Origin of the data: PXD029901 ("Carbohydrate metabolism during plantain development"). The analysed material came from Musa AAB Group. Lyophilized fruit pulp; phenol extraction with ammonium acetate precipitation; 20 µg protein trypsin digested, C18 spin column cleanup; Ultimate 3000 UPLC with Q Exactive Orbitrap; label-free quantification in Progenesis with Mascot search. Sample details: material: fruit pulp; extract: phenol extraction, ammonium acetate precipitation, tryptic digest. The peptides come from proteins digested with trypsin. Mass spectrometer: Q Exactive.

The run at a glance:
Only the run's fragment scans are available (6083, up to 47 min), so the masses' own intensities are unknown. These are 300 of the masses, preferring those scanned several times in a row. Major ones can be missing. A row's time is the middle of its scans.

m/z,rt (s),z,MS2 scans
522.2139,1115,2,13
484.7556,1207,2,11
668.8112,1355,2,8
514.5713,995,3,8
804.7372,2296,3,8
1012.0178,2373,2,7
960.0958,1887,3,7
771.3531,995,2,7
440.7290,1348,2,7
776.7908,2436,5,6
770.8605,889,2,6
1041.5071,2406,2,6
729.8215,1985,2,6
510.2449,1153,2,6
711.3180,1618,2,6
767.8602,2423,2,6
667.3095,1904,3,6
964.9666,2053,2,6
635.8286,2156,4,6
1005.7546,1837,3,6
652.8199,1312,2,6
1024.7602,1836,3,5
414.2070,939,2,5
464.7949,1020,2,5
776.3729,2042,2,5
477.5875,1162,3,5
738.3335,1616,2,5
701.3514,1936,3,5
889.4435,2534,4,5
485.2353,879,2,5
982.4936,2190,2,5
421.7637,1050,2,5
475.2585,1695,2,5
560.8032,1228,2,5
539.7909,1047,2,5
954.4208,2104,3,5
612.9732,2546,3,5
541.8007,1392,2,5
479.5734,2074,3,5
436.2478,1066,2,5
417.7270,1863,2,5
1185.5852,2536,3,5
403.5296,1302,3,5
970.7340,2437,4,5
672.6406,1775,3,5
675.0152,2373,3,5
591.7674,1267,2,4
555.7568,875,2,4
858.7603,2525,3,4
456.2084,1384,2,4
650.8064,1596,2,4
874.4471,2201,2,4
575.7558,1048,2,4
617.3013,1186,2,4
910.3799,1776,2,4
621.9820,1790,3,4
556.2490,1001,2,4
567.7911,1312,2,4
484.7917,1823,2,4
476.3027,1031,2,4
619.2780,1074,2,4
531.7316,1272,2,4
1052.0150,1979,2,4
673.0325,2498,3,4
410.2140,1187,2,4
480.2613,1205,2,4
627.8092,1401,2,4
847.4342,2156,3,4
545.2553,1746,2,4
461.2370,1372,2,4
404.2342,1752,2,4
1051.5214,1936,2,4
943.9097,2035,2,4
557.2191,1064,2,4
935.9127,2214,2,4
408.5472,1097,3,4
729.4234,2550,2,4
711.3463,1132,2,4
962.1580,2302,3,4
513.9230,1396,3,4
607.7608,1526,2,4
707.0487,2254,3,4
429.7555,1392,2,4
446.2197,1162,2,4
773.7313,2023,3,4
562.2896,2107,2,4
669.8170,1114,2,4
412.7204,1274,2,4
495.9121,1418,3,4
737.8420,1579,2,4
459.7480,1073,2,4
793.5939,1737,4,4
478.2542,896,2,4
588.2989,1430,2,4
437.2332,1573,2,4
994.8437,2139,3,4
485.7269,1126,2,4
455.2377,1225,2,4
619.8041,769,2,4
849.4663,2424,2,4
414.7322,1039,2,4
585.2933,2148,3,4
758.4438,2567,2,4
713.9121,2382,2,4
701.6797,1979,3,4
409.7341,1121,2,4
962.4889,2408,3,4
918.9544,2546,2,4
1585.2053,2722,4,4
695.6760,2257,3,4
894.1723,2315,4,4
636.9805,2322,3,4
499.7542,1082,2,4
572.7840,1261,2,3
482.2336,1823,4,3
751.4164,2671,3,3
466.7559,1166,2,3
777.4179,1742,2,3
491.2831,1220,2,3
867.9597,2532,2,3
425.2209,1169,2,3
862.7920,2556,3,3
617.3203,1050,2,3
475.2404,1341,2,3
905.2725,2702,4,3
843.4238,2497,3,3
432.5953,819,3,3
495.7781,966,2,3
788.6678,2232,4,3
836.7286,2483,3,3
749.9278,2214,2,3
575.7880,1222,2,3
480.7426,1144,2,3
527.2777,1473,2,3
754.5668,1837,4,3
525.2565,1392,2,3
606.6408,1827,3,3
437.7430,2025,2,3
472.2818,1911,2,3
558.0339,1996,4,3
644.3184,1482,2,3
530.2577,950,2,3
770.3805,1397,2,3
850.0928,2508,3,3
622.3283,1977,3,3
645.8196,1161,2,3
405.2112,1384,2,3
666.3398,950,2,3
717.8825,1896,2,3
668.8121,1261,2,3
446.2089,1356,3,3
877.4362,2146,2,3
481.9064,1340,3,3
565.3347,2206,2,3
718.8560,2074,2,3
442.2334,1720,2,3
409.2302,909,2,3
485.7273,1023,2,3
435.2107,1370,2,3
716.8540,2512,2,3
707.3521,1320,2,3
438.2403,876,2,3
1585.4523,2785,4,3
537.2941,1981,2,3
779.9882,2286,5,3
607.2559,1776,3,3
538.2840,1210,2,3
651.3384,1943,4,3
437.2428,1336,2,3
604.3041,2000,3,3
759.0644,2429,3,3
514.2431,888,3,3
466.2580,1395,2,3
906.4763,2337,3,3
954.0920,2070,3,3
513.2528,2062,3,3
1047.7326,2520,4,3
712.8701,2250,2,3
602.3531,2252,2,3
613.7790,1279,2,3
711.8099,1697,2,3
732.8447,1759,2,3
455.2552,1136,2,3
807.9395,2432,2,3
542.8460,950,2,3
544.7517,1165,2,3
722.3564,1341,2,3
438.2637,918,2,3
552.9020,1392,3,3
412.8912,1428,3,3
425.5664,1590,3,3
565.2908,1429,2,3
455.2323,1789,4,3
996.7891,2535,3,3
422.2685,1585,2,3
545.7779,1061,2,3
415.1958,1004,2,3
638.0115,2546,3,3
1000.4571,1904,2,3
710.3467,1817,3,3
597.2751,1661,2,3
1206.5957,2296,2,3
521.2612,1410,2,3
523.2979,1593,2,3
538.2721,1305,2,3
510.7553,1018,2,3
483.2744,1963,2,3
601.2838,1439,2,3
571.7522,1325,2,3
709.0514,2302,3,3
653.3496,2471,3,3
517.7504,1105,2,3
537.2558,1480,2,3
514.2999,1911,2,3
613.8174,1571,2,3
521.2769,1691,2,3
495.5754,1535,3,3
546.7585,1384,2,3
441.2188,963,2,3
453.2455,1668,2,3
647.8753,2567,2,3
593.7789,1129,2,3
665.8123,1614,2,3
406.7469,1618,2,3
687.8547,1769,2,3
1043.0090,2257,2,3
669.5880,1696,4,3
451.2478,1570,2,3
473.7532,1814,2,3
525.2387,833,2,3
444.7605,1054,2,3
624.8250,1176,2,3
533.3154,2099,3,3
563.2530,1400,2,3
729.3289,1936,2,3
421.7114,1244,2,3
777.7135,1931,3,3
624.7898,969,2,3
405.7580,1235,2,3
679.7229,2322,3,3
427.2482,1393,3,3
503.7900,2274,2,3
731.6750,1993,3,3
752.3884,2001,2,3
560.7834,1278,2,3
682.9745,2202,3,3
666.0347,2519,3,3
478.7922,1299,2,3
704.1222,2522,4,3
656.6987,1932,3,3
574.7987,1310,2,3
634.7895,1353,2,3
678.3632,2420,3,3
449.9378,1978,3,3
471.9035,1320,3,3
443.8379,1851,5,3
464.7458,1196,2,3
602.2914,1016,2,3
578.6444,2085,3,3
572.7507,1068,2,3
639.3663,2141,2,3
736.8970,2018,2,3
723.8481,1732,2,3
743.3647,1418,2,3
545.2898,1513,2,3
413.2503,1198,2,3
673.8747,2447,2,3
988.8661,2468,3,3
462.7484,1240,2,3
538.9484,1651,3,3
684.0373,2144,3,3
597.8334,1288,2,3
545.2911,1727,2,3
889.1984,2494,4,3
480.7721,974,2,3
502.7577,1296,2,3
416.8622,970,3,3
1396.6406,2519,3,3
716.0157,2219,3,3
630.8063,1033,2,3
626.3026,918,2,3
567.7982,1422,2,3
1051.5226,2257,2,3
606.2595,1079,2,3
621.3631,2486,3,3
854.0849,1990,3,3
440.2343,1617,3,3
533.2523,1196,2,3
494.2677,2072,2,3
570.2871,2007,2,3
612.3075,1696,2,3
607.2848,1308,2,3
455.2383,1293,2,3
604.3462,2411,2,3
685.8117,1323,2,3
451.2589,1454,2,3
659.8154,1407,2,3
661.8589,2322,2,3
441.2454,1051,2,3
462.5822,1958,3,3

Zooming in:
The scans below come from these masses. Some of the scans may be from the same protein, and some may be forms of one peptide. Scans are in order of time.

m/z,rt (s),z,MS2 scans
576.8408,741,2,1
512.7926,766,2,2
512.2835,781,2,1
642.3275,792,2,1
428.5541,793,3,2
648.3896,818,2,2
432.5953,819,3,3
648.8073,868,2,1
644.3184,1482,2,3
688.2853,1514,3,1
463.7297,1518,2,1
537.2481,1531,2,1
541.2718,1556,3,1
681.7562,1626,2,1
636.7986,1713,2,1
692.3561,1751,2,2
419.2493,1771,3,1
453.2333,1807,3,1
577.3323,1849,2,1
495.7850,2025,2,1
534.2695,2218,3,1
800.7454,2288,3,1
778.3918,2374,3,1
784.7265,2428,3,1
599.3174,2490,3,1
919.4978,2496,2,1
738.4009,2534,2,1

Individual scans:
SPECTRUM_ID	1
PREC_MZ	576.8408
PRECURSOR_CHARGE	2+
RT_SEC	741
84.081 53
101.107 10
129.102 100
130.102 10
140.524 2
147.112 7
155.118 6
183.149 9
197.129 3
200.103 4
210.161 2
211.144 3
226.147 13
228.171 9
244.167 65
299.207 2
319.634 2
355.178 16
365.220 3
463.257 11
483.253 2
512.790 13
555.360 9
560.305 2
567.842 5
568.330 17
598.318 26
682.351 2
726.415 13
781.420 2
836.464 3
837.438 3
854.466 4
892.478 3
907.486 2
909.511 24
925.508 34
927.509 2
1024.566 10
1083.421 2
What each peak is: {"147.112": "y1 +K", "244.167": "y2 +P", "598.318": "y5 +PQE", "726.415": "y6 +K", "854.466": "y7 +Q", "925.508": "y8 +A", "463.257": "y8²⁺", "1024.566": "y9 +V", "512.790": "y9²⁺", "228.171": "b2 +KV", "299.207": "b3 +A", "555.360": "b5 +QK", "909.511": "b8 +PQE", "129.102": "y1-H2O", "483.253": "y4-H2O", "836.464": "y7-H2O", "837.438": "y7-NH3", "210.161": "b2-H2O", "211.144": "b2-NH3", "892.478": "b8-NH3", "101.107": "a1", "568.330": "precursor-NH3²⁺", "200.103": "int(AQ)", "84.081": "imm K-NH3"}
Assignment: KVAQKPQEPK
Confidence in the match: almost certain, 99%
Protein: (wild Malaysian banana) hypothetical protein (GSMUA_47650.1, A0A8D7ATW6, Musa acuminata)

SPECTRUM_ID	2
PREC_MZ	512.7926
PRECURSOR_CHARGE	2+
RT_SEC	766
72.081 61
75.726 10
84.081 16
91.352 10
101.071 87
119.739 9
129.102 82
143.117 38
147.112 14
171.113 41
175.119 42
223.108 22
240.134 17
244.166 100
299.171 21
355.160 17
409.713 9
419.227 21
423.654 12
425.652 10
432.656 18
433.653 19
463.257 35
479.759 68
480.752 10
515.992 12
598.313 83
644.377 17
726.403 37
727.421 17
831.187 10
Against scan 1, this peptide measures about 128.10 Da lighter. Shared peaks include scan 1's y1, y2, y5, y6 and y8²⁺. Shifted by that mass: scan 1's b3 to 171.113 (b2 here).
What each peak is: {"147.112": "y1 +K", "244.166": "y2 +P", "598.313": "y5 +PQE", "726.403": "y6 +K", "463.257": "y8²⁺ +AQ", "171.113": "b2 +VA", "299.171": "b3 +Q", "129.102": "y1-H2O", "419.227": "y7-NH3²⁺", "143.117": "a2", "355.160": "int(PQE)", "72.081": "imm V", "84.081": "imm K-NH3", "101.071": "imm Q"}
Assignment: VAQKPQEPK
Confidence in the match: almost certain, 99%
Protein: (wild Malaysian banana) hypothetical protein (GSMUA_47650.1, A0A8D7ATW6, Musa acuminata)

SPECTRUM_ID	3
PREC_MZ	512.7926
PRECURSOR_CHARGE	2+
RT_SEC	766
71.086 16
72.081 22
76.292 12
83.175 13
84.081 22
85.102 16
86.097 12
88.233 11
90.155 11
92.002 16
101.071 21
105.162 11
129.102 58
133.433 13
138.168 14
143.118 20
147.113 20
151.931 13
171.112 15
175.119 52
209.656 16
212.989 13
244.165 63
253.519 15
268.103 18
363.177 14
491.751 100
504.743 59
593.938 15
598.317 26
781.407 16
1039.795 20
The same precursor as scan 2 and at about the same time. Shared peaks include scan 2's b2, y1, y2 and y5.
What each peak is: {"147.113": "y1 +K", "244.165": "y2 +P", "598.317": "y5 +PQE", "171.112": "b2 +VA", "129.102": "y1-H2O", "143.118": "a2", "72.081": "imm V", "84.081": "imm K-NH3", "101.071": "imm Q"}
Assignment: VAQKPQEPK
Confidence in the match: almost certain, 98%
Protein: (wild Malaysian banana) hypothetical protein (GSMUA_47650.1, A0A8D7ATW6, Musa acuminata)

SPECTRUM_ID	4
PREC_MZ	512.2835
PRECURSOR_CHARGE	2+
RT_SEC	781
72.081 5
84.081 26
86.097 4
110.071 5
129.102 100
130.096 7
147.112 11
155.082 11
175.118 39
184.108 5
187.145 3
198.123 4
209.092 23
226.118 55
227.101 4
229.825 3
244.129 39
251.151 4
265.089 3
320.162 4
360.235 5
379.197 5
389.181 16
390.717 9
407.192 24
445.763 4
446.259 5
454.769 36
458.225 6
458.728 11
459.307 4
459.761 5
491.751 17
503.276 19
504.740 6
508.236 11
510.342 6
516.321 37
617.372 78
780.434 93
What each peak is: {"175.118": "y1 +R", "360.235": "y3 +GK", "459.307": "y4 +V", "516.321": "y5 +G", "617.372": "y6 +T", "780.434": "y7 +Y", "390.717": "y7²⁺", "454.769": "y8²⁺ +K", "244.129": "b2 +DK", "407.192": "b3 +Y", "508.236": "b4 +T", "445.763": "y8-H2O²⁺", "446.259": "y8-NH3²⁺", "226.118": "b2-H2O", "227.101": "b2-NH3", "389.181": "b3-H2O", "379.197": "a3", "503.276": "precursor-H2O²⁺", "72.081": "imm V", "84.081": "imm K-NH3"}
Assignment: DKYTGVGKR
Confidence in the match: almost certain, 99%
Protein: (wild Malaysian banana) hypothetical protein (GSMUA_150150.1, A0A804JCD9, Musa acuminata)

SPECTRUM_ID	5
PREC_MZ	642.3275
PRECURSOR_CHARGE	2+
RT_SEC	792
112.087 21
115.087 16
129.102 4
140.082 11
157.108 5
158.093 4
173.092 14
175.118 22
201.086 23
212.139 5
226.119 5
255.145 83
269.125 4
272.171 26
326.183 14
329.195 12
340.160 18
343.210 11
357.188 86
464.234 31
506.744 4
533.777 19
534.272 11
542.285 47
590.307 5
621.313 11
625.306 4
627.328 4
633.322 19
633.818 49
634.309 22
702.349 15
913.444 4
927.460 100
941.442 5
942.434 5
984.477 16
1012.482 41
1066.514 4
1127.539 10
What each peak is: {"175.118": "y1 +R", "272.171": "y2 +P", "343.210": "y3 +A", "702.349": "y7", "927.460": "y9 +PQ", "464.234": "y9²⁺", "542.285": "y10²⁺ +R", "201.086": "b2 +AE", "357.188": "b3 +R", "941.442": "b9", "1012.482": "b10 +A", "506.744": "b10²⁺", "157.108": "y1-H2O", "158.093": "y1-NH3", "255.145": "y2-NH3", "326.183": "y3-NH3", "533.777": "y10-NH3²⁺", "340.160": "b3-NH3", "621.313": "b6-H2O", "173.092": "a2", "329.195": "a3", "913.444": "a9", "984.477": "a10", "633.322": "precursor-H2O²⁺", "633.818": "precursor-NH3²⁺", "226.119": "int(PQ)", "112.087": "imm R-NH3"}
Assignment: AERPQGSSQAPR
Confidence in the match: almost certain, 99%
Protein: (wild Malaysian banana) hypothetical protein (GSMUA_47650.1, A0A8D7ATW6, Musa acuminata)

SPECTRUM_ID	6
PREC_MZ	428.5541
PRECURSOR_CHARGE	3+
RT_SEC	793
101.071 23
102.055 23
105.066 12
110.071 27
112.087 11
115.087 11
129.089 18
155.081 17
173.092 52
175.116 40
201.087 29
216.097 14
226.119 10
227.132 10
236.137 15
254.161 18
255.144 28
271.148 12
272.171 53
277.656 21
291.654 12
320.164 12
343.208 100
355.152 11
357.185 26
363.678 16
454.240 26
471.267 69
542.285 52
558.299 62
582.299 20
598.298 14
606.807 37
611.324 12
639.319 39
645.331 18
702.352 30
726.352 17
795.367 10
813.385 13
Same neutral mass as scan 5, in a different charge state and at about the same time. Shared peaks include that scan's b2, b3, y1, y2, y3, y7 and y10²⁺.
What each peak is: {"175.116": "y1 +R", "272.171": "y2 +P", "343.208": "y3 +A", "471.267": "y4 +Q", "236.137": "y4²⁺", "558.299": "y5 +S", "645.331": "y6 +S", "702.352": "y7 +G", "542.285": "y10²⁺ +RPQ", "606.807": "y11²⁺ +E", "201.087": "b2 +AE", "357.185": "b3 +R", "454.240": "b4 +P", "582.299": "b5 +Q", "291.654": "b5²⁺", "639.319": "b6 +G", "320.164": "b6²⁺", "726.352": "b7 +S", "363.678": "b7²⁺", "813.385": "b8 +S", "254.161": "y2-H2O", "255.144": "y2-NH3", "598.298": "y11-NH3²⁺", "795.367": "b8-H2O", "173.092": "a2", "611.324": "a6", "216.097": "int(SQ)", "226.119": "int(PQ)", "101.071": "imm Q", "102.055": "imm E", "112.087": "imm R-NH3"}
Assignment: AERPQGSSQAPR
Confidence in the match: almost certain, 99%
Protein: (wild Malaysian banana) hypothetical protein (GSMUA_47650.1, A0A8D7ATW6, Musa acuminata)

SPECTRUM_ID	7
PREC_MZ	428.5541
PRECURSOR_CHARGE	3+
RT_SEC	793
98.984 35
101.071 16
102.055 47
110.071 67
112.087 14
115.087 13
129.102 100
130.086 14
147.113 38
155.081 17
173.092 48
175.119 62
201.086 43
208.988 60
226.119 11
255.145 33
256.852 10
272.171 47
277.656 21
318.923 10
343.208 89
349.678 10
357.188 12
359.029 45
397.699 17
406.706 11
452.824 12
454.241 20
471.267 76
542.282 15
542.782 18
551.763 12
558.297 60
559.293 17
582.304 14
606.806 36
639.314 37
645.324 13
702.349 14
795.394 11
Same precursor as scan 6 and at about the same time. The peaks in common include scan 6's y2, y3, y4, y5, y6, y7, y10²⁺ and y11²⁺.
What each peak is: {"175.119": "y1 +R", "272.171": "y2 +P", "343.208": "y3 +A", "471.267": "y4 +Q", "558.297": "y5 +S", "645.324": "y6 +S", "702.349": "y7 +G", "542.282": "y10²⁺ +RPQ", "606.806": "y11²⁺ +E", "201.086": "b2 +AE", "357.188": "b3 +R", "454.241": "b4 +P", "582.304": "b5 +Q", "639.314": "b6 +G", "255.145": "y2-NH3", "406.706": "y8-H2O²⁺", "173.092": "a2", "226.119": "int(PQ)", "101.071": "imm Q", "102.055": "imm E", "112.087": "imm R-NH3", "542.782": "y10²⁺ M+1"}
Assignment: AERPQGSSQAPR
Confidence in the match: almost certain, 99%
Protein: (wild Malaysian banana) hypothetical protein (GSMUA_47650.1, A0A8D7ATW6, Musa acuminata)

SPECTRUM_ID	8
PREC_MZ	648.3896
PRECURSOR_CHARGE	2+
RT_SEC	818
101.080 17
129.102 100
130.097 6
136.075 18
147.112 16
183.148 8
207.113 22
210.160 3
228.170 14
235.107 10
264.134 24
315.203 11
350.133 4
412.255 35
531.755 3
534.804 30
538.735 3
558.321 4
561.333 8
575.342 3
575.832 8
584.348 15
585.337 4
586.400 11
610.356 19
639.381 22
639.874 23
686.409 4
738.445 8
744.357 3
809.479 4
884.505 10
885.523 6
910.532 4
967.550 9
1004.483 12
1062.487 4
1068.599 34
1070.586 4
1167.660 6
What each peak is: {"147.112": "y1 +K", "315.203": "y3 +PA", "412.255": "y4 +P", "610.356": "y6 +PT", "738.445": "y7 +K", "809.479": "y8 +A", "910.532": "y9 +T", "967.550": "y10 +G", "1068.599": "y11 +T", "534.804": "y11²⁺", "1167.660": "y12 +V", "584.348": "y12²⁺", "228.170": "b2 +KV", "558.321": "b6", "686.409": "b7 +K", "884.505": "b9 +PT", "575.342": "b12²⁺ +PPA", "129.102": "y1-H2O", "575.832": "y12-NH3²⁺", "210.160": "b2-H2O", "639.381": "precursor-H2O²⁺", "639.874": "precursor-NH3²⁺"}
Assignment: KVTGTAKPTPPAK
Confidence in the match: almost certain, 99%
Protein: (wild Malaysian banana) hypothetical protein (GSMUA_47650.1, A0A8D7ATW6, Musa acuminata)

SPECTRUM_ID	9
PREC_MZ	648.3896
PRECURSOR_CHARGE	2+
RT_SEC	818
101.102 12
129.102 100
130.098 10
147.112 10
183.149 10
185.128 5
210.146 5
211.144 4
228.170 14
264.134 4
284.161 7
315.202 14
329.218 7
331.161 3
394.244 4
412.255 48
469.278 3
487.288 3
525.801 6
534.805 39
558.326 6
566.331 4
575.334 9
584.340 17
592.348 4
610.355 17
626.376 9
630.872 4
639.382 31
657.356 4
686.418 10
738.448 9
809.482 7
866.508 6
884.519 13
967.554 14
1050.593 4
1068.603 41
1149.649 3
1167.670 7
Same precursor as scan 8 and at about the same time. The peaks in common include scan 8's y6, y7, y8, y10, y11, y11²⁺, y12 and y12²⁺.
What each peak is: {"147.112": "y1 +K", "315.202": "y3 +PA", "412.255": "y4 +P", "610.355": "y6 +PT", "738.448": "y7 +K", "809.482": "y8 +A", "967.554": "y10 +GT", "1068.603": "y11 +T", "534.805": "y11²⁺", "1167.670": "y12 +V", "584.340": "y12²⁺", "228.170": "b2 +KV", "329.218": "b3 +T", "487.288": "b5 +GT", "558.326": "b6 +A", "686.418": "b7 +K", "884.519": "b9 +PT", "575.334": "b12²⁺ +PPA", "129.102": "y1-H2O", "394.244": "y4-H2O", "592.348": "y6-H2O", "1050.593": "y11-H2O", "525.801": "y11-H2O²⁺", "211.144": "b2-NH3", "469.278": "b5-H2O", "866.508": "b9-H2O", "566.331": "b12-H2O²⁺", "639.382": "precursor-H2O²⁺", "331.161": "int(TGTA)"}
Assignment: KVTGTAKPTPPAK
Confidence in the match: almost certain, 99%
Protein: (wild Malaysian banana) hypothetical protein (GSMUA_47650.1, A0A8D7ATW6, Musa acuminata)

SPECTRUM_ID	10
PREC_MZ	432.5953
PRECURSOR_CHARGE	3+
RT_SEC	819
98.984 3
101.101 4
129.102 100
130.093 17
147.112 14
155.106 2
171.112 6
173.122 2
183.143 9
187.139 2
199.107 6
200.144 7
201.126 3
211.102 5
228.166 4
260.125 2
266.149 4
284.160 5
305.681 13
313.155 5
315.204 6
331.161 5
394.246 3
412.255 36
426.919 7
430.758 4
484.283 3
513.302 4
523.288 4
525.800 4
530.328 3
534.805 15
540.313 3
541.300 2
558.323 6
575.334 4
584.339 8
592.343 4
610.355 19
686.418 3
Same neutral mass as scan 8, in a different charge state and at about the same time. Shared peaks include that scan's b7, b12²⁺, y1, y3, y4, y6, y11²⁺ and y12²⁺.
What each peak is: {"147.112": "y1 +K", "315.204": "y3 +PA", "412.255": "y4 +P", "513.302": "y5 +T", "610.355": "y6 +P", "305.681": "y6²⁺", "484.283": "y10²⁺", "534.805": "y11²⁺ +T", "584.339": "y12²⁺ +V", "558.323": "b6", "686.418": "b7 +K", "575.334": "b12²⁺", "129.102": "y1-H2O", "201.126": "y2-NH3", "394.246": "y4-H2O", "592.343": "y6-H2O", "525.800": "y11-H2O²⁺", "540.313": "b6-H2O", "541.300": "b6-NH3", "530.328": "a6", "426.919": "precursor-NH3³⁺", "171.112": "int(PT-CO)", "199.107": "int(PT)", "260.125": "int(TGT)", "266.149": "int(PPA)", "331.161": "int(TGTA)"}
Assignment: KVTGTAKPTPPAK
Confidence in the match: almost certain, 99%
Protein: (wild Malaysian banana) hypothetical protein (GSMUA_47650.1, A0A8D7ATW6, Musa acuminata)

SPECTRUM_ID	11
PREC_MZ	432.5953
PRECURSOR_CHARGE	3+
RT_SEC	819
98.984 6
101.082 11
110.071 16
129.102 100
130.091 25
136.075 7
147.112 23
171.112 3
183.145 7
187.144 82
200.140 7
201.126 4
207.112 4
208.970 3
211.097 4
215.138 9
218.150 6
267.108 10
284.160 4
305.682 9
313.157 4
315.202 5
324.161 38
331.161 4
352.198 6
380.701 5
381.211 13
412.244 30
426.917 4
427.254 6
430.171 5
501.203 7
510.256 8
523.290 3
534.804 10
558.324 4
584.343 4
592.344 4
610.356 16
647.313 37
The same precursor as scan 10 and at about the same time. The peaks in common include that scan's b6, y1, y3, y6, y6²⁺, y11²⁺ and y12²⁺.
What each peak is: {"147.112": "y1 +K", "218.150": "y2 +A", "315.202": "y3 +P", "610.356": "y6 +PTP", "305.682": "y6²⁺", "534.804": "y11²⁺", "584.343": "y12²⁺ +V", "558.324": "b6", "129.102": "y1-H2O", "200.140": "y2-H2O", "201.126": "y2-NH3", "592.344": "y6-H2O", "426.917": "precursor-NH3³⁺", "427.254": "precursor-NH3³⁺ M+1"}
Assignment: KVTGTAKPTPPAK
Confidence in the match: almost certain, 99%
Protein: (wild Malaysian banana) hypothetical protein (GSMUA_47650.1, A0A8D7ATW6, Musa acuminata)
Likely co-fragmented peptide: TIHEYAK [z=2] - b2 215.138, b3 352.198, y3 381.211, y4 510.256, y5 647.313

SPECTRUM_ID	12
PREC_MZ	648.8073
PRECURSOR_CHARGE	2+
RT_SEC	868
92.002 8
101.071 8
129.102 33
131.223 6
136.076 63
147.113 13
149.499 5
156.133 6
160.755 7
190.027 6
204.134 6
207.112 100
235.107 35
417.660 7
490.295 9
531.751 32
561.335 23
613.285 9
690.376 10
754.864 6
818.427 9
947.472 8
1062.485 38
What each peak is: no assignments
Assignment: unassigned

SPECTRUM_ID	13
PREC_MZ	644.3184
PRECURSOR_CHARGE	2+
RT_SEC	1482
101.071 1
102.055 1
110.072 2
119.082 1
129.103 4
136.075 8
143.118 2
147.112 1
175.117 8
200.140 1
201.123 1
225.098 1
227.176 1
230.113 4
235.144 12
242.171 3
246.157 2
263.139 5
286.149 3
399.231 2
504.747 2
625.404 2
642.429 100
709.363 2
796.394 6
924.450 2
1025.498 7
What each peak is: {"175.117": "y1 +R", "246.157": "y2 +A", "709.363": "y6", "796.394": "y7 +S", "924.450": "y8 +Q", "1025.498": "y9 +T", "263.139": "b2 +YV", "504.747": "y9-NH3²⁺", "235.144": "a2", "101.071": "imm Q", "136.075": "imm Y"}
Assignment: YVTQSNSYVAR
Confidence in the match: almost certain, 99%
Protein: (wild Malaysian banana) hypothetical protein (GSMUA_157750.1, A0A8D7F7M4, Musa acuminata)

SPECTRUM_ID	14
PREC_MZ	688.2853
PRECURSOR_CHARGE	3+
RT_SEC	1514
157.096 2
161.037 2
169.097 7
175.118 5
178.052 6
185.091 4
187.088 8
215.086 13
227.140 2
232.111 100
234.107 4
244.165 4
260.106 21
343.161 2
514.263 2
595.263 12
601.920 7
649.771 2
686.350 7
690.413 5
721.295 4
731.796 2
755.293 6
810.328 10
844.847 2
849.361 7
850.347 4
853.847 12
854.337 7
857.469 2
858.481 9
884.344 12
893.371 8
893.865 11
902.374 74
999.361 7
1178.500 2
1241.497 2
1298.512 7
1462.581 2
What each peak is: {"175.118": "y1 +R", "595.263": "y4 +PC[Carbamidomethyl]Y", "755.293": "y5 +C[Carbamidomethyl]", "884.344": "y6 +E", "999.361": "y7 +D", "1241.497": "y9 +NK", "1298.512": "y10 +G", "649.771": "y10²⁺", "810.328": "y13²⁺ +GTY", "853.847": "y14²⁺ +S", "902.374": "y15²⁺ +P", "601.920": "y15³⁺", "260.106": "b2 +C[Carbamidomethyl]V", "844.847": "y14-H2O²⁺", "893.371": "y15-H2O²⁺", "893.865": "y15-NH3²⁺", "854.337": "b15-H2O²⁺", "232.111": "a2", "157.096": "int(PS-CO)", "185.091": "int(PS)", "343.161": "int(PSGT)"}
Assignment: C[Carbamidomethyl]VPSGTYGNKDEC[Carbamidomethyl]PC[Carbamidomethyl]YR
Confidence in the match: almost certain, 99%
Protein: (wild Malaysian banana) hypothetical protein (GSMUA_150150.1, A0A804JCD9, Musa acuminata)

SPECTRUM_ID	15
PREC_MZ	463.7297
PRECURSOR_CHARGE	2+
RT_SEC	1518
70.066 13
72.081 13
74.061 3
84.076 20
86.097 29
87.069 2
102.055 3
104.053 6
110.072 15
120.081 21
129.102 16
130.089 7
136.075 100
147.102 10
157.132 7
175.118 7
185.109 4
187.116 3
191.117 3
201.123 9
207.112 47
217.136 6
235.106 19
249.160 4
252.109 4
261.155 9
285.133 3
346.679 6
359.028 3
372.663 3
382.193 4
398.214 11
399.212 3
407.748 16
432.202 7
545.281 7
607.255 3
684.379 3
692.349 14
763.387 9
What each peak is: {"261.155": "y2 +NK", "398.214": "y3 +H", "545.281": "y4 +F", "692.349": "y5 +F", "346.679": "y5²⁺", "763.387": "y6 +A", "382.193": "y6²⁺", "235.106": "b2 +YA", "129.102": "y1-H2O", "207.112": "a2", "252.109": "int(HN)", "285.133": "int(FH)", "432.202": "int(FFH)", "110.072": "imm H", "120.081": "imm F", "136.075": "imm Y"}
Assignment: YAFFHNK
Confidence in the match: almost certain, 99%
Protein: (wild Malaysian banana) hypothetical protein (GSMUA_230460.1, A0A804KIN8, Musa acuminata)

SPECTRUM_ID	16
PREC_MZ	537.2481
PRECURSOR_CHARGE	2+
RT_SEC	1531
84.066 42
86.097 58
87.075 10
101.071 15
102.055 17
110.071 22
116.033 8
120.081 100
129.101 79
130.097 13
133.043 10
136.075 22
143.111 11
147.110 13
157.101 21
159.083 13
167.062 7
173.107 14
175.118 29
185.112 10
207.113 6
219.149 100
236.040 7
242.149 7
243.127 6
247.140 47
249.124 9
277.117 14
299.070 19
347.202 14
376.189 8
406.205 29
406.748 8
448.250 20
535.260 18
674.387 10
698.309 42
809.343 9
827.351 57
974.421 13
What each peak is: {"175.118": "y1 +R", "406.205": "y4 +GSS", "698.309": "y6 +YE", "827.351": "y7 +E", "974.421": "y8 +F", "247.140": "b2 +VF", "376.189": "b3 +E", "809.343": "y7-H2O", "219.149": "a2", "249.124": "int(FE-CO)", "277.117": "int(FE)", "102.055": "imm E", "120.081": "imm F", "136.075": "imm Y"}
Assignment: VFEYEGSSR
Confidence in the match: almost certain, 99%
Protein: monodehydroascorbate reductase (NADH) (GSMUA_269200.1, A0A8D6ZY12, Musa acuminata)

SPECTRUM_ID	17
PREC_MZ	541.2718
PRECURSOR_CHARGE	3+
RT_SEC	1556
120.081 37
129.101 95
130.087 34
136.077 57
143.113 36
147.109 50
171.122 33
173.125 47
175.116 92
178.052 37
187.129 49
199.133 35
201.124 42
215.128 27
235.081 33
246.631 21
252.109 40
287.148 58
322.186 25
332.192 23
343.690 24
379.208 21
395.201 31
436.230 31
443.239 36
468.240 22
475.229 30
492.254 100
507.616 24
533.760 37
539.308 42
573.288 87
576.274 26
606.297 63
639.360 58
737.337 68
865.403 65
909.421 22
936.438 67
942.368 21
What each peak is: {"175.116": "y1 +R", "395.201": "y3 +GY", "492.254": "y4 +P", "246.631": "y4²⁺", "606.297": "y5 +N", "737.337": "y6 +M", "865.403": "y7 +Q", "936.438": "y8 +A", "252.109": "b2 +NH", "436.230": "b4 +AL", "573.288": "b5 +H", "287.148": "b5²⁺", "343.690": "b6²⁺ +I", "379.208": "b7²⁺ +A", "443.239": "b8²⁺ +Q", "475.229": "y4-NH3", "235.081": "b2-NH3", "322.186": "int(HAL)", "136.077": "imm Y"}
Assignment: NHALHIAQMNPGYR
Confidence in the match: almost certain, 99%
Protein: (wild Malaysian banana) hypothetical protein (GSMUA_300720.1, A0A804HV25, Musa acuminata)

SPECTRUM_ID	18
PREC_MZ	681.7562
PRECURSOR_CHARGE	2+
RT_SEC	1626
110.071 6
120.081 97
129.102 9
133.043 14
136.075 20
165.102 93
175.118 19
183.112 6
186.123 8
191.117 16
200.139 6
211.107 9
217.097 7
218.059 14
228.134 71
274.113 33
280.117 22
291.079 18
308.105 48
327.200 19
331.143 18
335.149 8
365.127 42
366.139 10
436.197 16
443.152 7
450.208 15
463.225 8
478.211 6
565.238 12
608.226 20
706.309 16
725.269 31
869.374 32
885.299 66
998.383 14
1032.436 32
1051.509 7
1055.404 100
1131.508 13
What each peak is: {"175.118": "y1 +R", "335.149": "y2 +C[Carbamidomethyl]", "436.197": "y3 +T", "565.238": "y4 +E", "725.269": "y5 +C[Carbamidomethyl]", "885.299": "y6 +C[Carbamidomethyl]", "443.152": "y6²⁺", "998.383": "y7 +L", "1055.404": "y8 +G", "608.226": "y9²⁺ +C[Carbamidomethyl]", "308.105": "b2 +FC[Carbamidomethyl]", "365.127": "b3 +G", "478.211": "b4 +L", "218.059": "int(C[Carbamidomethyl]G)", "331.143": "int(C[Carbamidomethyl]GL)", "120.081": "imm F", "133.043": "imm C(cam)"}
Assignment: FC[Carbamidomethyl]GLC[Carbamidomethyl]C[Carbamidomethyl]ETC[Carbamidomethyl]R
Confidence in the match: almost certain, 99%
Protein: (wild Malaysian banana) hypothetical protein (GSMUA_150150.1, A0A804JCD9, Musa acuminata)

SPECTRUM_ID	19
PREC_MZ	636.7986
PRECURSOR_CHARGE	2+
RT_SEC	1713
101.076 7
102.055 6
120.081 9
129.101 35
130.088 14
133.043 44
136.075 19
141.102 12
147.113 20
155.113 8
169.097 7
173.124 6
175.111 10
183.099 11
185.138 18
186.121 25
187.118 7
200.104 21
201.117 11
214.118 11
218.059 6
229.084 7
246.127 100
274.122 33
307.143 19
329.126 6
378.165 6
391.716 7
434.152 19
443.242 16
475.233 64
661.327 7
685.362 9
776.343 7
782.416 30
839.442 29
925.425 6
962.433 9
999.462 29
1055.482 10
What each peak is: {"147.113": "y1 +K", "307.143": "y2 +C[Carbamidomethyl]", "475.233": "y4 +PA", "685.362": "y6 +PL", "782.416": "y7 +P", "391.716": "y7²⁺", "839.442": "y8 +G", "999.462": "y9 +C[Carbamidomethyl]", "274.122": "b2 +C[Carbamidomethyl]L", "434.152": "b3 +C[Carbamidomethyl]", "129.101": "y1-H2O", "130.088": "y1-NH3", "133.043": "a1", "246.127": "a2", "141.102": "int(PA-CO)", "169.097": "int(PA)", "218.059": "int(C[Carbamidomethyl]G)", "329.126": "int(PAC[Carbamidomethyl])"}
Assignment: C[Carbamidomethyl]LC[Carbamidomethyl]GPPLPAC[Carbamidomethyl]K
Confidence in the match: almost certain, 99%
Protein: (wild Malaysian banana) hypothetical protein (GSMUA_230460.1, A0A804KIN8, Musa acuminata)

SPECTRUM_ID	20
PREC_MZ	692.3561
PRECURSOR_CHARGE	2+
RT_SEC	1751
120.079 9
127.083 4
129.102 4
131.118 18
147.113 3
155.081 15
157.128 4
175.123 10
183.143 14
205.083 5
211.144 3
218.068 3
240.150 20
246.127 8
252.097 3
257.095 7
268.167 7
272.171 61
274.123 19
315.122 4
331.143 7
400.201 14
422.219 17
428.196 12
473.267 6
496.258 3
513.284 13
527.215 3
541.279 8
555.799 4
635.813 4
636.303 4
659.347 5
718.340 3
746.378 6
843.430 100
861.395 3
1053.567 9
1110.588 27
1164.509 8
What each peak is: {"659.347": "y6", "746.378": "y7 +S", "843.430": "y8 +P", "422.219": "y8²⁺", "1053.567": "y10 +PI", "1110.588": "y11 +G", "555.799": "y11²⁺", "635.813": "y12²⁺ +C[Carbamidomethyl]", "274.123": "b2 +LC[Carbamidomethyl]", "331.143": "b3 +G", "428.196": "b4 +P", "541.279": "b5 +I", "246.127": "a2", "400.201": "a4", "513.284": "a5", "155.081": "int(GP)", "211.144": "int(PI)", "268.167": "int(GPI)"}
Assignment: LC[Carbamidomethyl]GPIPSGEGIQR
Confidence in the match: almost certain, 99%
Protein: (wild Malaysian banana) hypothetical protein (GSMUA_230460.1, A0A804KIN8, Musa acuminata)

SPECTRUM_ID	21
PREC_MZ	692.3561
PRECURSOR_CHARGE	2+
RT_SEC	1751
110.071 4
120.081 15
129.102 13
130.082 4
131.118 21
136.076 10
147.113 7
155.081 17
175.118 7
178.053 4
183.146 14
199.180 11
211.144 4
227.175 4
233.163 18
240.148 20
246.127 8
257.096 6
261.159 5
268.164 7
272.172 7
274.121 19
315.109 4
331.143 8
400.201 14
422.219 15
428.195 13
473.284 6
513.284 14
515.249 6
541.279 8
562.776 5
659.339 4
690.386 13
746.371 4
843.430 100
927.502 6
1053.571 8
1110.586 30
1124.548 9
The same precursor as scan 20 and at about the same time. The peaks in common include that scan's b4, b5, y6, y7, y8, y8²⁺, y10 and y11.
What each peak is: {"175.118": "y1 +R", "473.284": "y4 +GIQ", "659.339": "y6 +GE", "746.371": "y7 +S", "843.430": "y8 +P", "422.219": "y8²⁺", "1053.571": "y10 +PI", "1110.586": "y11 +G", "274.121": "b2 +LC[Carbamidomethyl]", "331.143": "b3 +G", "428.195": "b4 +P", "541.279": "b5 +I", "246.127": "a2", "400.201": "a4", "513.284": "a5", "155.081": "int(GP)", "211.144": "int(PI)", "268.164": "int(GPI)", "315.109": "int(C[Carbamidomethyl]GP)"}
Assignment: LC[Carbamidomethyl]GPIPSGEGIQR
Confidence in the match: almost certain, 99%
Protein: (wild Malaysian banana) hypothetical protein (GSMUA_230460.1, A0A804KIN8, Musa acuminata)

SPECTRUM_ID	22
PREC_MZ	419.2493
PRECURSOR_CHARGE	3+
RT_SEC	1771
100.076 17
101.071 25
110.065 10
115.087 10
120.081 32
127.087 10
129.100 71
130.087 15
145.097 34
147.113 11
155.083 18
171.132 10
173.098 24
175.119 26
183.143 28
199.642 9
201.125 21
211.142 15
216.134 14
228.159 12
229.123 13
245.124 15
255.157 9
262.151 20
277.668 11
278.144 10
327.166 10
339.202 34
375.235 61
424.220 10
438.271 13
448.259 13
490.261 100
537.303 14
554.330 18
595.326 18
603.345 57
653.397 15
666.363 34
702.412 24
What each peak is: {"175.119": "y1 +R", "262.151": "y2 +S", "375.235": "y3 +L", "490.261": "y4 +D", "603.345": "y5 +L", "702.412": "y6 +V", "216.134": "b2 +SK", "554.330": "b5 +PLQ", "277.668": "b5²⁺", "653.397": "b6 +V", "245.124": "y2-NH3", "537.303": "b5-NH3", "201.125": "int(LS)", "211.142": "int(PL)", "339.202": "int(PLQ)", "438.271": "int(PLQV)", "101.071": "imm Q"}
Assignment: SKPLQVLDLSR
Confidence in the match: almost certain, 99%
Protein: (wild Malaysian banana) hypothetical protein (GSMUA_230460.1, A0A804KIN8, Musa acuminata)

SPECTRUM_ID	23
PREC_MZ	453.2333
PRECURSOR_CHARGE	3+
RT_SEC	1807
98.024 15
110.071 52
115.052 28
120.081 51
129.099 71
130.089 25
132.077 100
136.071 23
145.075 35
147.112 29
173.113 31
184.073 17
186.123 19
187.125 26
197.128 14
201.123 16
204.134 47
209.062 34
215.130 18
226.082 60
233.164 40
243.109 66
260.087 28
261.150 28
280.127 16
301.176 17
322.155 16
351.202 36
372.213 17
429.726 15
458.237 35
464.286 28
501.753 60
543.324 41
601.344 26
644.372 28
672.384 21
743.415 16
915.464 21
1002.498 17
What each peak is: {"147.112": "y1 +K", "204.134": "y2 +G", "351.202": "y3 +F", "464.286": "y4 +L", "601.344": "y5 +H", "301.176": "y5²⁺", "672.384": "y6 +A", "743.415": "y7 +A", "372.213": "y7²⁺", "429.726": "y8²⁺ +D", "915.464": "y9 +G", "458.237": "y9²⁺", "1002.498": "y10 +S", "501.753": "y10²⁺", "243.109": "b2 +NQ", "186.123": "y2-H2O", "226.082": "b2-NH3", "201.123": "int(LS)", "260.087": "int(SGD)", "110.071": "imm H", "120.081": "imm F"}
Assignment: NQLSGDAAHLFGK
Confidence in the match: almost certain, 99%
Protein: (wild Malaysian banana) hypothetical protein (GSMUA_230460.1, A0A804KIN8, Musa acuminata)

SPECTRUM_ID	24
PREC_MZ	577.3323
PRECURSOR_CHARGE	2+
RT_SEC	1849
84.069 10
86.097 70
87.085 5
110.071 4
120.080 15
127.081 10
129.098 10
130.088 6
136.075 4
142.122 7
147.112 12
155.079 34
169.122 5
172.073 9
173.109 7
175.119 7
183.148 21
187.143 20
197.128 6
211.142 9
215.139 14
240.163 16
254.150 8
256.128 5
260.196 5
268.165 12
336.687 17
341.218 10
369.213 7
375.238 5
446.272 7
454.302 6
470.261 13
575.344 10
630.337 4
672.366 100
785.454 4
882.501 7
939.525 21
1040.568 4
What each peak is: {"175.119": "y1 +R", "446.272": "y4 +SLA", "672.366": "y6 +PE", "336.687": "y6²⁺", "785.454": "y7 +I", "882.501": "y8 +P", "939.525": "y9 +G", "470.261": "y9²⁺", "1040.568": "y10 +T", "215.139": "b2 +LT", "369.213": "b4 +GP", "197.128": "b2-H2O", "254.150": "b3-H2O", "187.143": "a2", "341.218": "a4", "155.079": "int(GP)", "183.148": "int(PI-CO)", "211.142": "int(PI)", "256.128": "int(TGP)", "268.165": "int(GPI)", "86.097": "imm L/I"}
Assignment: LTGPIPESLAR
Confidence in the match: almost certain, 99%
Protein: (wild Malaysian banana) hypothetical protein (GSMUA_230460.1, A0A804KIN8, Musa acuminata)

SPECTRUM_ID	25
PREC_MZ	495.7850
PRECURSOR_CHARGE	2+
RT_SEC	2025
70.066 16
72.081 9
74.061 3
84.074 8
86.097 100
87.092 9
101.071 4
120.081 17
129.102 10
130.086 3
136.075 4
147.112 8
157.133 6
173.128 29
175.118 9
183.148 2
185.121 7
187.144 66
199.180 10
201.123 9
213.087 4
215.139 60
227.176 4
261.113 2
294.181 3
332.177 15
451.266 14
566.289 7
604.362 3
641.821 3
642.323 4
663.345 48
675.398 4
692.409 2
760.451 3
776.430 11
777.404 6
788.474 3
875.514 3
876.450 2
What each peak is: {"175.118": "y1 +R", "451.266": "y3 +LY", "566.289": "y4 +D", "663.345": "y5 +P", "332.177": "y5²⁺", "776.430": "y6 +I", "215.139": "b2 +TL", "74.061": "a1", "187.144": "a2", "199.180": "int(LI-CO)", "213.087": "int(PD)", "227.176": "int(LI)", "70.066": "imm P", "86.097": "imm L/I", "136.075": "imm Y"}
Assignment: TLIPDLYR
Confidence in the match: almost certain, 99%
Protein: (wild Malaysian banana) hypothetical protein (GSMUA_300720.1, A0A804HV25, Musa acuminata)

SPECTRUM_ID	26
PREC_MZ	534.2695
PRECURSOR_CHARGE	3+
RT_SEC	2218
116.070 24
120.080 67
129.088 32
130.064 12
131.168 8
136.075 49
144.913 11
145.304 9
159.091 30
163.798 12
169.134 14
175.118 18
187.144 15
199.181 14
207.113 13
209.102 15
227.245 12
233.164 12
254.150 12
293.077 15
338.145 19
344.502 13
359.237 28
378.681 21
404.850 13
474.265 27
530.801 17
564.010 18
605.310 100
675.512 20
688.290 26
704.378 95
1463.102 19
What each peak is: {"175.118": "y1 +R", "359.237": "y3 +IA", "474.265": "y4 +D", "605.310": "y5 +M", "704.378": "y6 +V", "209.102": "b2 +AH", "338.145": "b3 +E", "136.075": "imm Y", "159.091": "imm W"}
Assignment: AHEYWPLVMDIAR
Confidence in the match: almost certain, 99%
Protein: tyrosine--tRNA ligase (GSMUA_350240.1, A0A804K7D2, Musa acuminata)

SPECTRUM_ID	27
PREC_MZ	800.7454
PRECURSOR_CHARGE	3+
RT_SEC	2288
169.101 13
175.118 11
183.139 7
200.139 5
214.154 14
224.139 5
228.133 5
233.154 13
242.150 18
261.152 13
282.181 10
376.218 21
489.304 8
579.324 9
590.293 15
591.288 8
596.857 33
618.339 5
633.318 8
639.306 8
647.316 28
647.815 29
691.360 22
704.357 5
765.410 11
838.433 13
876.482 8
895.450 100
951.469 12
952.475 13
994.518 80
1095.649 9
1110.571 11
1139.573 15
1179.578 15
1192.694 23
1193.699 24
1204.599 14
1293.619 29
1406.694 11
What each peak is: {"376.218": "y4", "489.304": "y5 +I", "691.360": "y7 +SD", "838.433": "y8 +F", "895.450": "y9 +G", "994.518": "y10 +V", "282.181": "b3 +API", "618.339": "b6 +QAH", "765.410": "b7 +F", "951.469": "b9 +GE", "1179.578": "b11 +LD", "590.293": "b11²⁺", "1293.619": "b12 +N", "647.316": "b12²⁺", "1406.694": "b13 +I", "200.139": "y2-H2O", "214.154": "int(IQ-CO)", "228.133": "int(NI)", "242.150": "int(IQ)", "647.815": "b12²⁺ M+1", "952.475": "b9 M+1"}
Assignment: APIQAHFGELDNIVGFSDISAAK
Confidence in the match: almost certain, 99%
Protein: (wild Malaysian banana) hypothetical protein (GSMUA_300720.1, A0A804HV25, Musa acuminata)

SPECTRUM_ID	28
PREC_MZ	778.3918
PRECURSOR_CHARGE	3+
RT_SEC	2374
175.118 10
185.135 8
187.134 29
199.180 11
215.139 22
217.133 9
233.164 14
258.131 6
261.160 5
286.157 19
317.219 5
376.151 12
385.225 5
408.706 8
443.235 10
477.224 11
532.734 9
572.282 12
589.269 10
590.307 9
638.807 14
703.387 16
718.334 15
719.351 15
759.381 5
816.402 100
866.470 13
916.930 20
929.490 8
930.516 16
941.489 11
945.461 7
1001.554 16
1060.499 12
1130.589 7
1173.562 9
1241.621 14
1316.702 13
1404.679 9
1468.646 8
What each peak is: {"175.118": "y1 +R", "572.282": "y4 +FYS", "719.351": "y5 +F", "816.402": "y6 +P", "408.706": "y6²⁺", "929.490": "y7 +L", "215.139": "b2 +TL", "866.470": "b8", "1241.621": "b11 +PYD", "1404.679": "b12 +Y", "759.381": "b13²⁺ +L", "376.151": "int(PYD)"}
Assignment: TLLTAHTQPYDYLPFFYSR
Confidence in the match: highly likely, 90%
Protein: monodehydroascorbate reductase (NADH) (GSMUA_269200.1, A0A8D6ZY12, Musa acuminata)

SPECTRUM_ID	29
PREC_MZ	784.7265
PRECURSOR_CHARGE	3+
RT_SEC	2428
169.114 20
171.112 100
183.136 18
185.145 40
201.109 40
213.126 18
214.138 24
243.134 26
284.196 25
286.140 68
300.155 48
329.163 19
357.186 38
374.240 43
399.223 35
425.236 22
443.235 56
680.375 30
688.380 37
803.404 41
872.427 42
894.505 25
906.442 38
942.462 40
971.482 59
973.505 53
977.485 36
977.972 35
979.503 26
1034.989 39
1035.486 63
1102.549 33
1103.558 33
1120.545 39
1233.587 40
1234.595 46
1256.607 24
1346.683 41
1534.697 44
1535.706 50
What each peak is: {"374.240": "y4", "688.380": "y6 +WQ", "803.404": "y7 +D", "973.505": "y9 +GL", "1102.549": "y10 +E", "1233.587": "y11 +M", "1346.683": "y12 +L", "906.442": "y16²⁺", "977.485": "y18²⁺ +AA", "1034.989": "y19²⁺ +D", "171.112": "b2 +LG", "284.196": "b3 +L", "399.223": "b4 +D", "286.140": "int(GLD)", "300.155": "int(LDA)", "1035.486": "y19²⁺ M+1", "1103.558": "y10 M+1", "1234.595": "y11 M+1"}
Assignment: LGLDAAEAQHLMEGLDWQGAVK
Confidence in the match: almost certain, 99%
Protein: (wild Malaysian banana) hypothetical protein (GSMUA_300720.1, A0A804HV25, Musa acuminata)

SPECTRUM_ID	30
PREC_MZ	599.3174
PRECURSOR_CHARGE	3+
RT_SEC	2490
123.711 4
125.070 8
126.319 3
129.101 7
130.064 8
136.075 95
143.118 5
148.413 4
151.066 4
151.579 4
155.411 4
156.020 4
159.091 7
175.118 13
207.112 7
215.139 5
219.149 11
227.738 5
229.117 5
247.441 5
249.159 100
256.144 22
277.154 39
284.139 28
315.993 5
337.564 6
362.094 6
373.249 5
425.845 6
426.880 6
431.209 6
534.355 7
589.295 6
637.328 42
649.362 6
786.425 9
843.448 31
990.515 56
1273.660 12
What each peak is: {"175.118": "y1 +R", "373.249": "y3 +VV", "649.362": "y5 +FE", "786.425": "y6 +H", "843.448": "y7 +G", "990.515": "y8 +F", "1273.660": "y10 +PW", "637.328": "y10²⁺", "277.154": "b2 +YI", "249.159": "a2", "229.117": "int(EV)", "256.144": "int(PW-CO)", "284.139": "int(PW)", "431.209": "int(FPW)", "136.075": "imm Y", "159.091": "imm W"}
Assignment: YIVFPWFGHFEVVR
Confidence in the match: almost certain, 99%
Protein: tyrosine--tRNA ligase (GSMUA_350240.1, A0A804K7D2, Musa acuminata)

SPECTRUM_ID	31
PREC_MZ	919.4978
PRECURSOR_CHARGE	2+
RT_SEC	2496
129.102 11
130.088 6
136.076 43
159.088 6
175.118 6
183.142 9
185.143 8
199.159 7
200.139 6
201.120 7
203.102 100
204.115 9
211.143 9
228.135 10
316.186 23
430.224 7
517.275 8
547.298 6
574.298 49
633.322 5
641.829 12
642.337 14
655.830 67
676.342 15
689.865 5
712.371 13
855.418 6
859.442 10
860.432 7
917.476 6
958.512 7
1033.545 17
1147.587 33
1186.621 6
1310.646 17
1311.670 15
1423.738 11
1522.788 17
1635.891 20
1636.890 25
What each peak is: {"203.102": "y2 +PS", "316.186": "y3 +L", "547.298": "b6", "676.342": "b7 +E", "1033.545": "b10 +PFL", "517.275": "b10²⁺", "1147.587": "b11 +N", "574.298": "b11²⁺", "1310.646": "b12 +Y", "655.830": "b12²⁺", "1423.738": "b13 +L", "712.371": "b13²⁺", "1635.891": "b15 +VL", "200.139": "int(LN-CO)", "211.143": "int(LP)", "228.135": "int(LN)", "136.076": "imm Y", "1636.890": "b15 M+1"}
Assignment: ALGPHAEPFLNYLVLPS
Confidence in the match: almost certain, 99%
Protein: (wild Malaysian banana) hypothetical protein (GSMUA_333510.1, A0A804L2C7, Musa acuminata)

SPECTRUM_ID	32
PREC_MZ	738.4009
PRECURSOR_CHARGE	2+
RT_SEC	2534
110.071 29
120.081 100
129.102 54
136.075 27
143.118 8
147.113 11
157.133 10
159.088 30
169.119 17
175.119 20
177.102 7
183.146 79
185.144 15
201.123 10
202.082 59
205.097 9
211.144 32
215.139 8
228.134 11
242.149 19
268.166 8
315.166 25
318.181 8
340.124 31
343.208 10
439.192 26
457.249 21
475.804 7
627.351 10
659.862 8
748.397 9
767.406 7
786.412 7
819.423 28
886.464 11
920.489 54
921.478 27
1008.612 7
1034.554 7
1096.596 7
What each peak is: {"147.113": "y1 +K", "920.489": "y8", "202.082": "b2 +SN", "315.166": "b3 +L", "129.102": "y1-H2O", "120.081": "imm F"}
Assignment: SNLQLPLFDLMGK
Confidence in the match: about even, 45%
Other candidates: another sequence or form (about even, 55%)
Protein: NEDD8-activating enzyme E1 catalytic subunit (GSMUA_83360.1, A0A804K9L7, Musa acuminata), if the peptide is right

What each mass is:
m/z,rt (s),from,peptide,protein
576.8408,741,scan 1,KVAQKPQEPK,(wild Malaysian banana) hypothetical protein (A0A8D7ATW6)
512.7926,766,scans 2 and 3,VAQKPQEPK,(wild Malaysian banana) hypothetical protein (A0A8D7ATW6)
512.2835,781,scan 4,DKYTGVGKR,(wild Malaysian banana) hypothetical protein (A0A804JCD9)
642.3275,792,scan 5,AERPQGSSQAPR,(wild Malaysian banana) hypothetical protein (A0A8D7ATW6)
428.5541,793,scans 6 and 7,AERPQGSSQAPR,(wild Malaysian banana) hypothetical protein (A0A8D7ATW6)
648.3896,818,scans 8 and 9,KVTGTAKPTPPAK,(wild Malaysian banana) hypothetical protein (A0A8D7ATW6)
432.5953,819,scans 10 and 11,KVTGTAKPTPPAK,(wild Malaysian banana) hypothetical protein (A0A8D7ATW6)
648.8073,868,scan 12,unknown,-
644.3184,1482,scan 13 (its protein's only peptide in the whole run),YVTQSNSYVAR,(wild Malaysian banana) hypothetical protein (A0A8D7F7M4) (rests on one peptide)
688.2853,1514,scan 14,C[Carbamidomethyl]VPSGTYGNKDEC[Carbamidomethyl]PC[Carbamidomethyl]YR,(wild Malaysian banana) hypothetical protein (A0A804JCD9)
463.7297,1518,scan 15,YAFFHNK,(wild Malaysian banana) hypothetical protein (A0A804KIN8)
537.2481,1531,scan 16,VFEYEGSSR,monodehydroascorbate reductase (NADH) (A0A8D6ZY12)
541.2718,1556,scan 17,NHALHIAQMNPGYR,(wild Malaysian banana) hypothetical protein (A0A804HV25)
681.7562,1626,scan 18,FC[Carbamidomethyl]GLC[Carbamidomethyl]C[Carbamidomethyl]ETC[Carbamidomethyl]R,(wild Malaysian banana) hypothetical protein (A0A804JCD9)
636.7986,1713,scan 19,C[Carbamidomethyl]LC[Carbamidomethyl]GPPLPAC[Carbamidomethyl]K,(wild Malaysian banana) hypothetical protein (A0A804KIN8)
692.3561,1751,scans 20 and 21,LC[Carbamidomethyl]GPIPSGEGIQR,(wild Malaysian banana) hypothetical protein (A0A804KIN8)
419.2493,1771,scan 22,SKPLQVLDLSR,(wild Malaysian banana) hypothetical protein (A0A804KIN8)
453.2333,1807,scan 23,NQLSGDAAHLFGK,(wild Malaysian banana) hypothetical protein (A0A804KIN8)
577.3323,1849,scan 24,LTGPIPESLAR,(wild Malaysian banana) hypothetical protein (A0A804KIN8)
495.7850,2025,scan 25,TLIPDLYR,(wild Malaysian banana) hypothetical protein (A0A804HV25)
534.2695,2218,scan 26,AHEYWPLVMDIAR,tyrosine--tRNA ligase (A0A804K7D2)
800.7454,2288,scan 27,APIQAHFGELDNIVGFSDISAAK,(wild Malaysian banana) hypothetical protein (A0A804HV25)
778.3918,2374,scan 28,TLLTAHTQPYDYLPFFYSR,monodehydroascorbate reductase (NADH) (A0A8D6ZY12)
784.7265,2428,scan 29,LGLDAAEAQHLMEGLDWQGAVK,(wild Malaysian banana) hypothetical protein (A0A804HV25)
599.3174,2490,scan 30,YIVFPWFGHFEVVR,tyrosine--tRNA ligase (A0A804K7D2)
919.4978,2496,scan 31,ALGPHAEPFLNYLVLPS,(wild Malaysian banana) hypothetical protein (A0A804L2C7)
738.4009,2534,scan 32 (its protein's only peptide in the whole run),SNLQLPLFDLMGK (only a guess),"NEDD8-activating enzyme E1 catalytic subunit (A0A804K9L7), if the peptide is right (rests on one peptide)"

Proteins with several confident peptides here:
- Scans 1, 2, 3, 5, 6, 7, 8, 9, 10 and 11: 4 peptides of (wild Malaysian banana) hypothetical protein (GSMUA_47650.1, A0A8D7ATW6, Musa acuminata). These scans cover residues 6-17 and 33-55 of its 55 residues.
- Scans 4, 14 and 18: 3 peptides of (wild Malaysian banana) hypothetical protein (GSMUA_150150.1, A0A804JCD9, Musa acuminata). These scans cover residues 50-85 of its 91 residues.
- Scans 15, 19, 20, 21, 22, 23 and 24: 6 peptides of (wild Malaysian banana) hypothetical protein (GSMUA_230460.1, A0A804KIN8, Musa acuminata). These scans cover residues 178-188, 222-245, 295-307 and 311-328 of its 328 residues.
- Scans 16 and 28: 2 peptides of monodehydroascorbate reductase (NADH) (GSMUA_269200.1, A0A8D6ZY12, Musa acuminata). These scans cover residues 377-404 of its 487 residues.
- Scans 17, 25, 27 and 29: 4 peptides of (wild Malaysian banana) hypothetical protein (GSMUA_300720.1, A0A804HV25, Musa acuminata). These scans cover residues 91-112, 115-136 and 197-219 of its 286 residues.
- Scans 26 and 30: 2 peptides of tyrosine--tRNA ligase (GSMUA_350240.1, A0A804K7D2, Musa acuminata). These scans cover residues 159-171 and 303-316 of its 385 residues.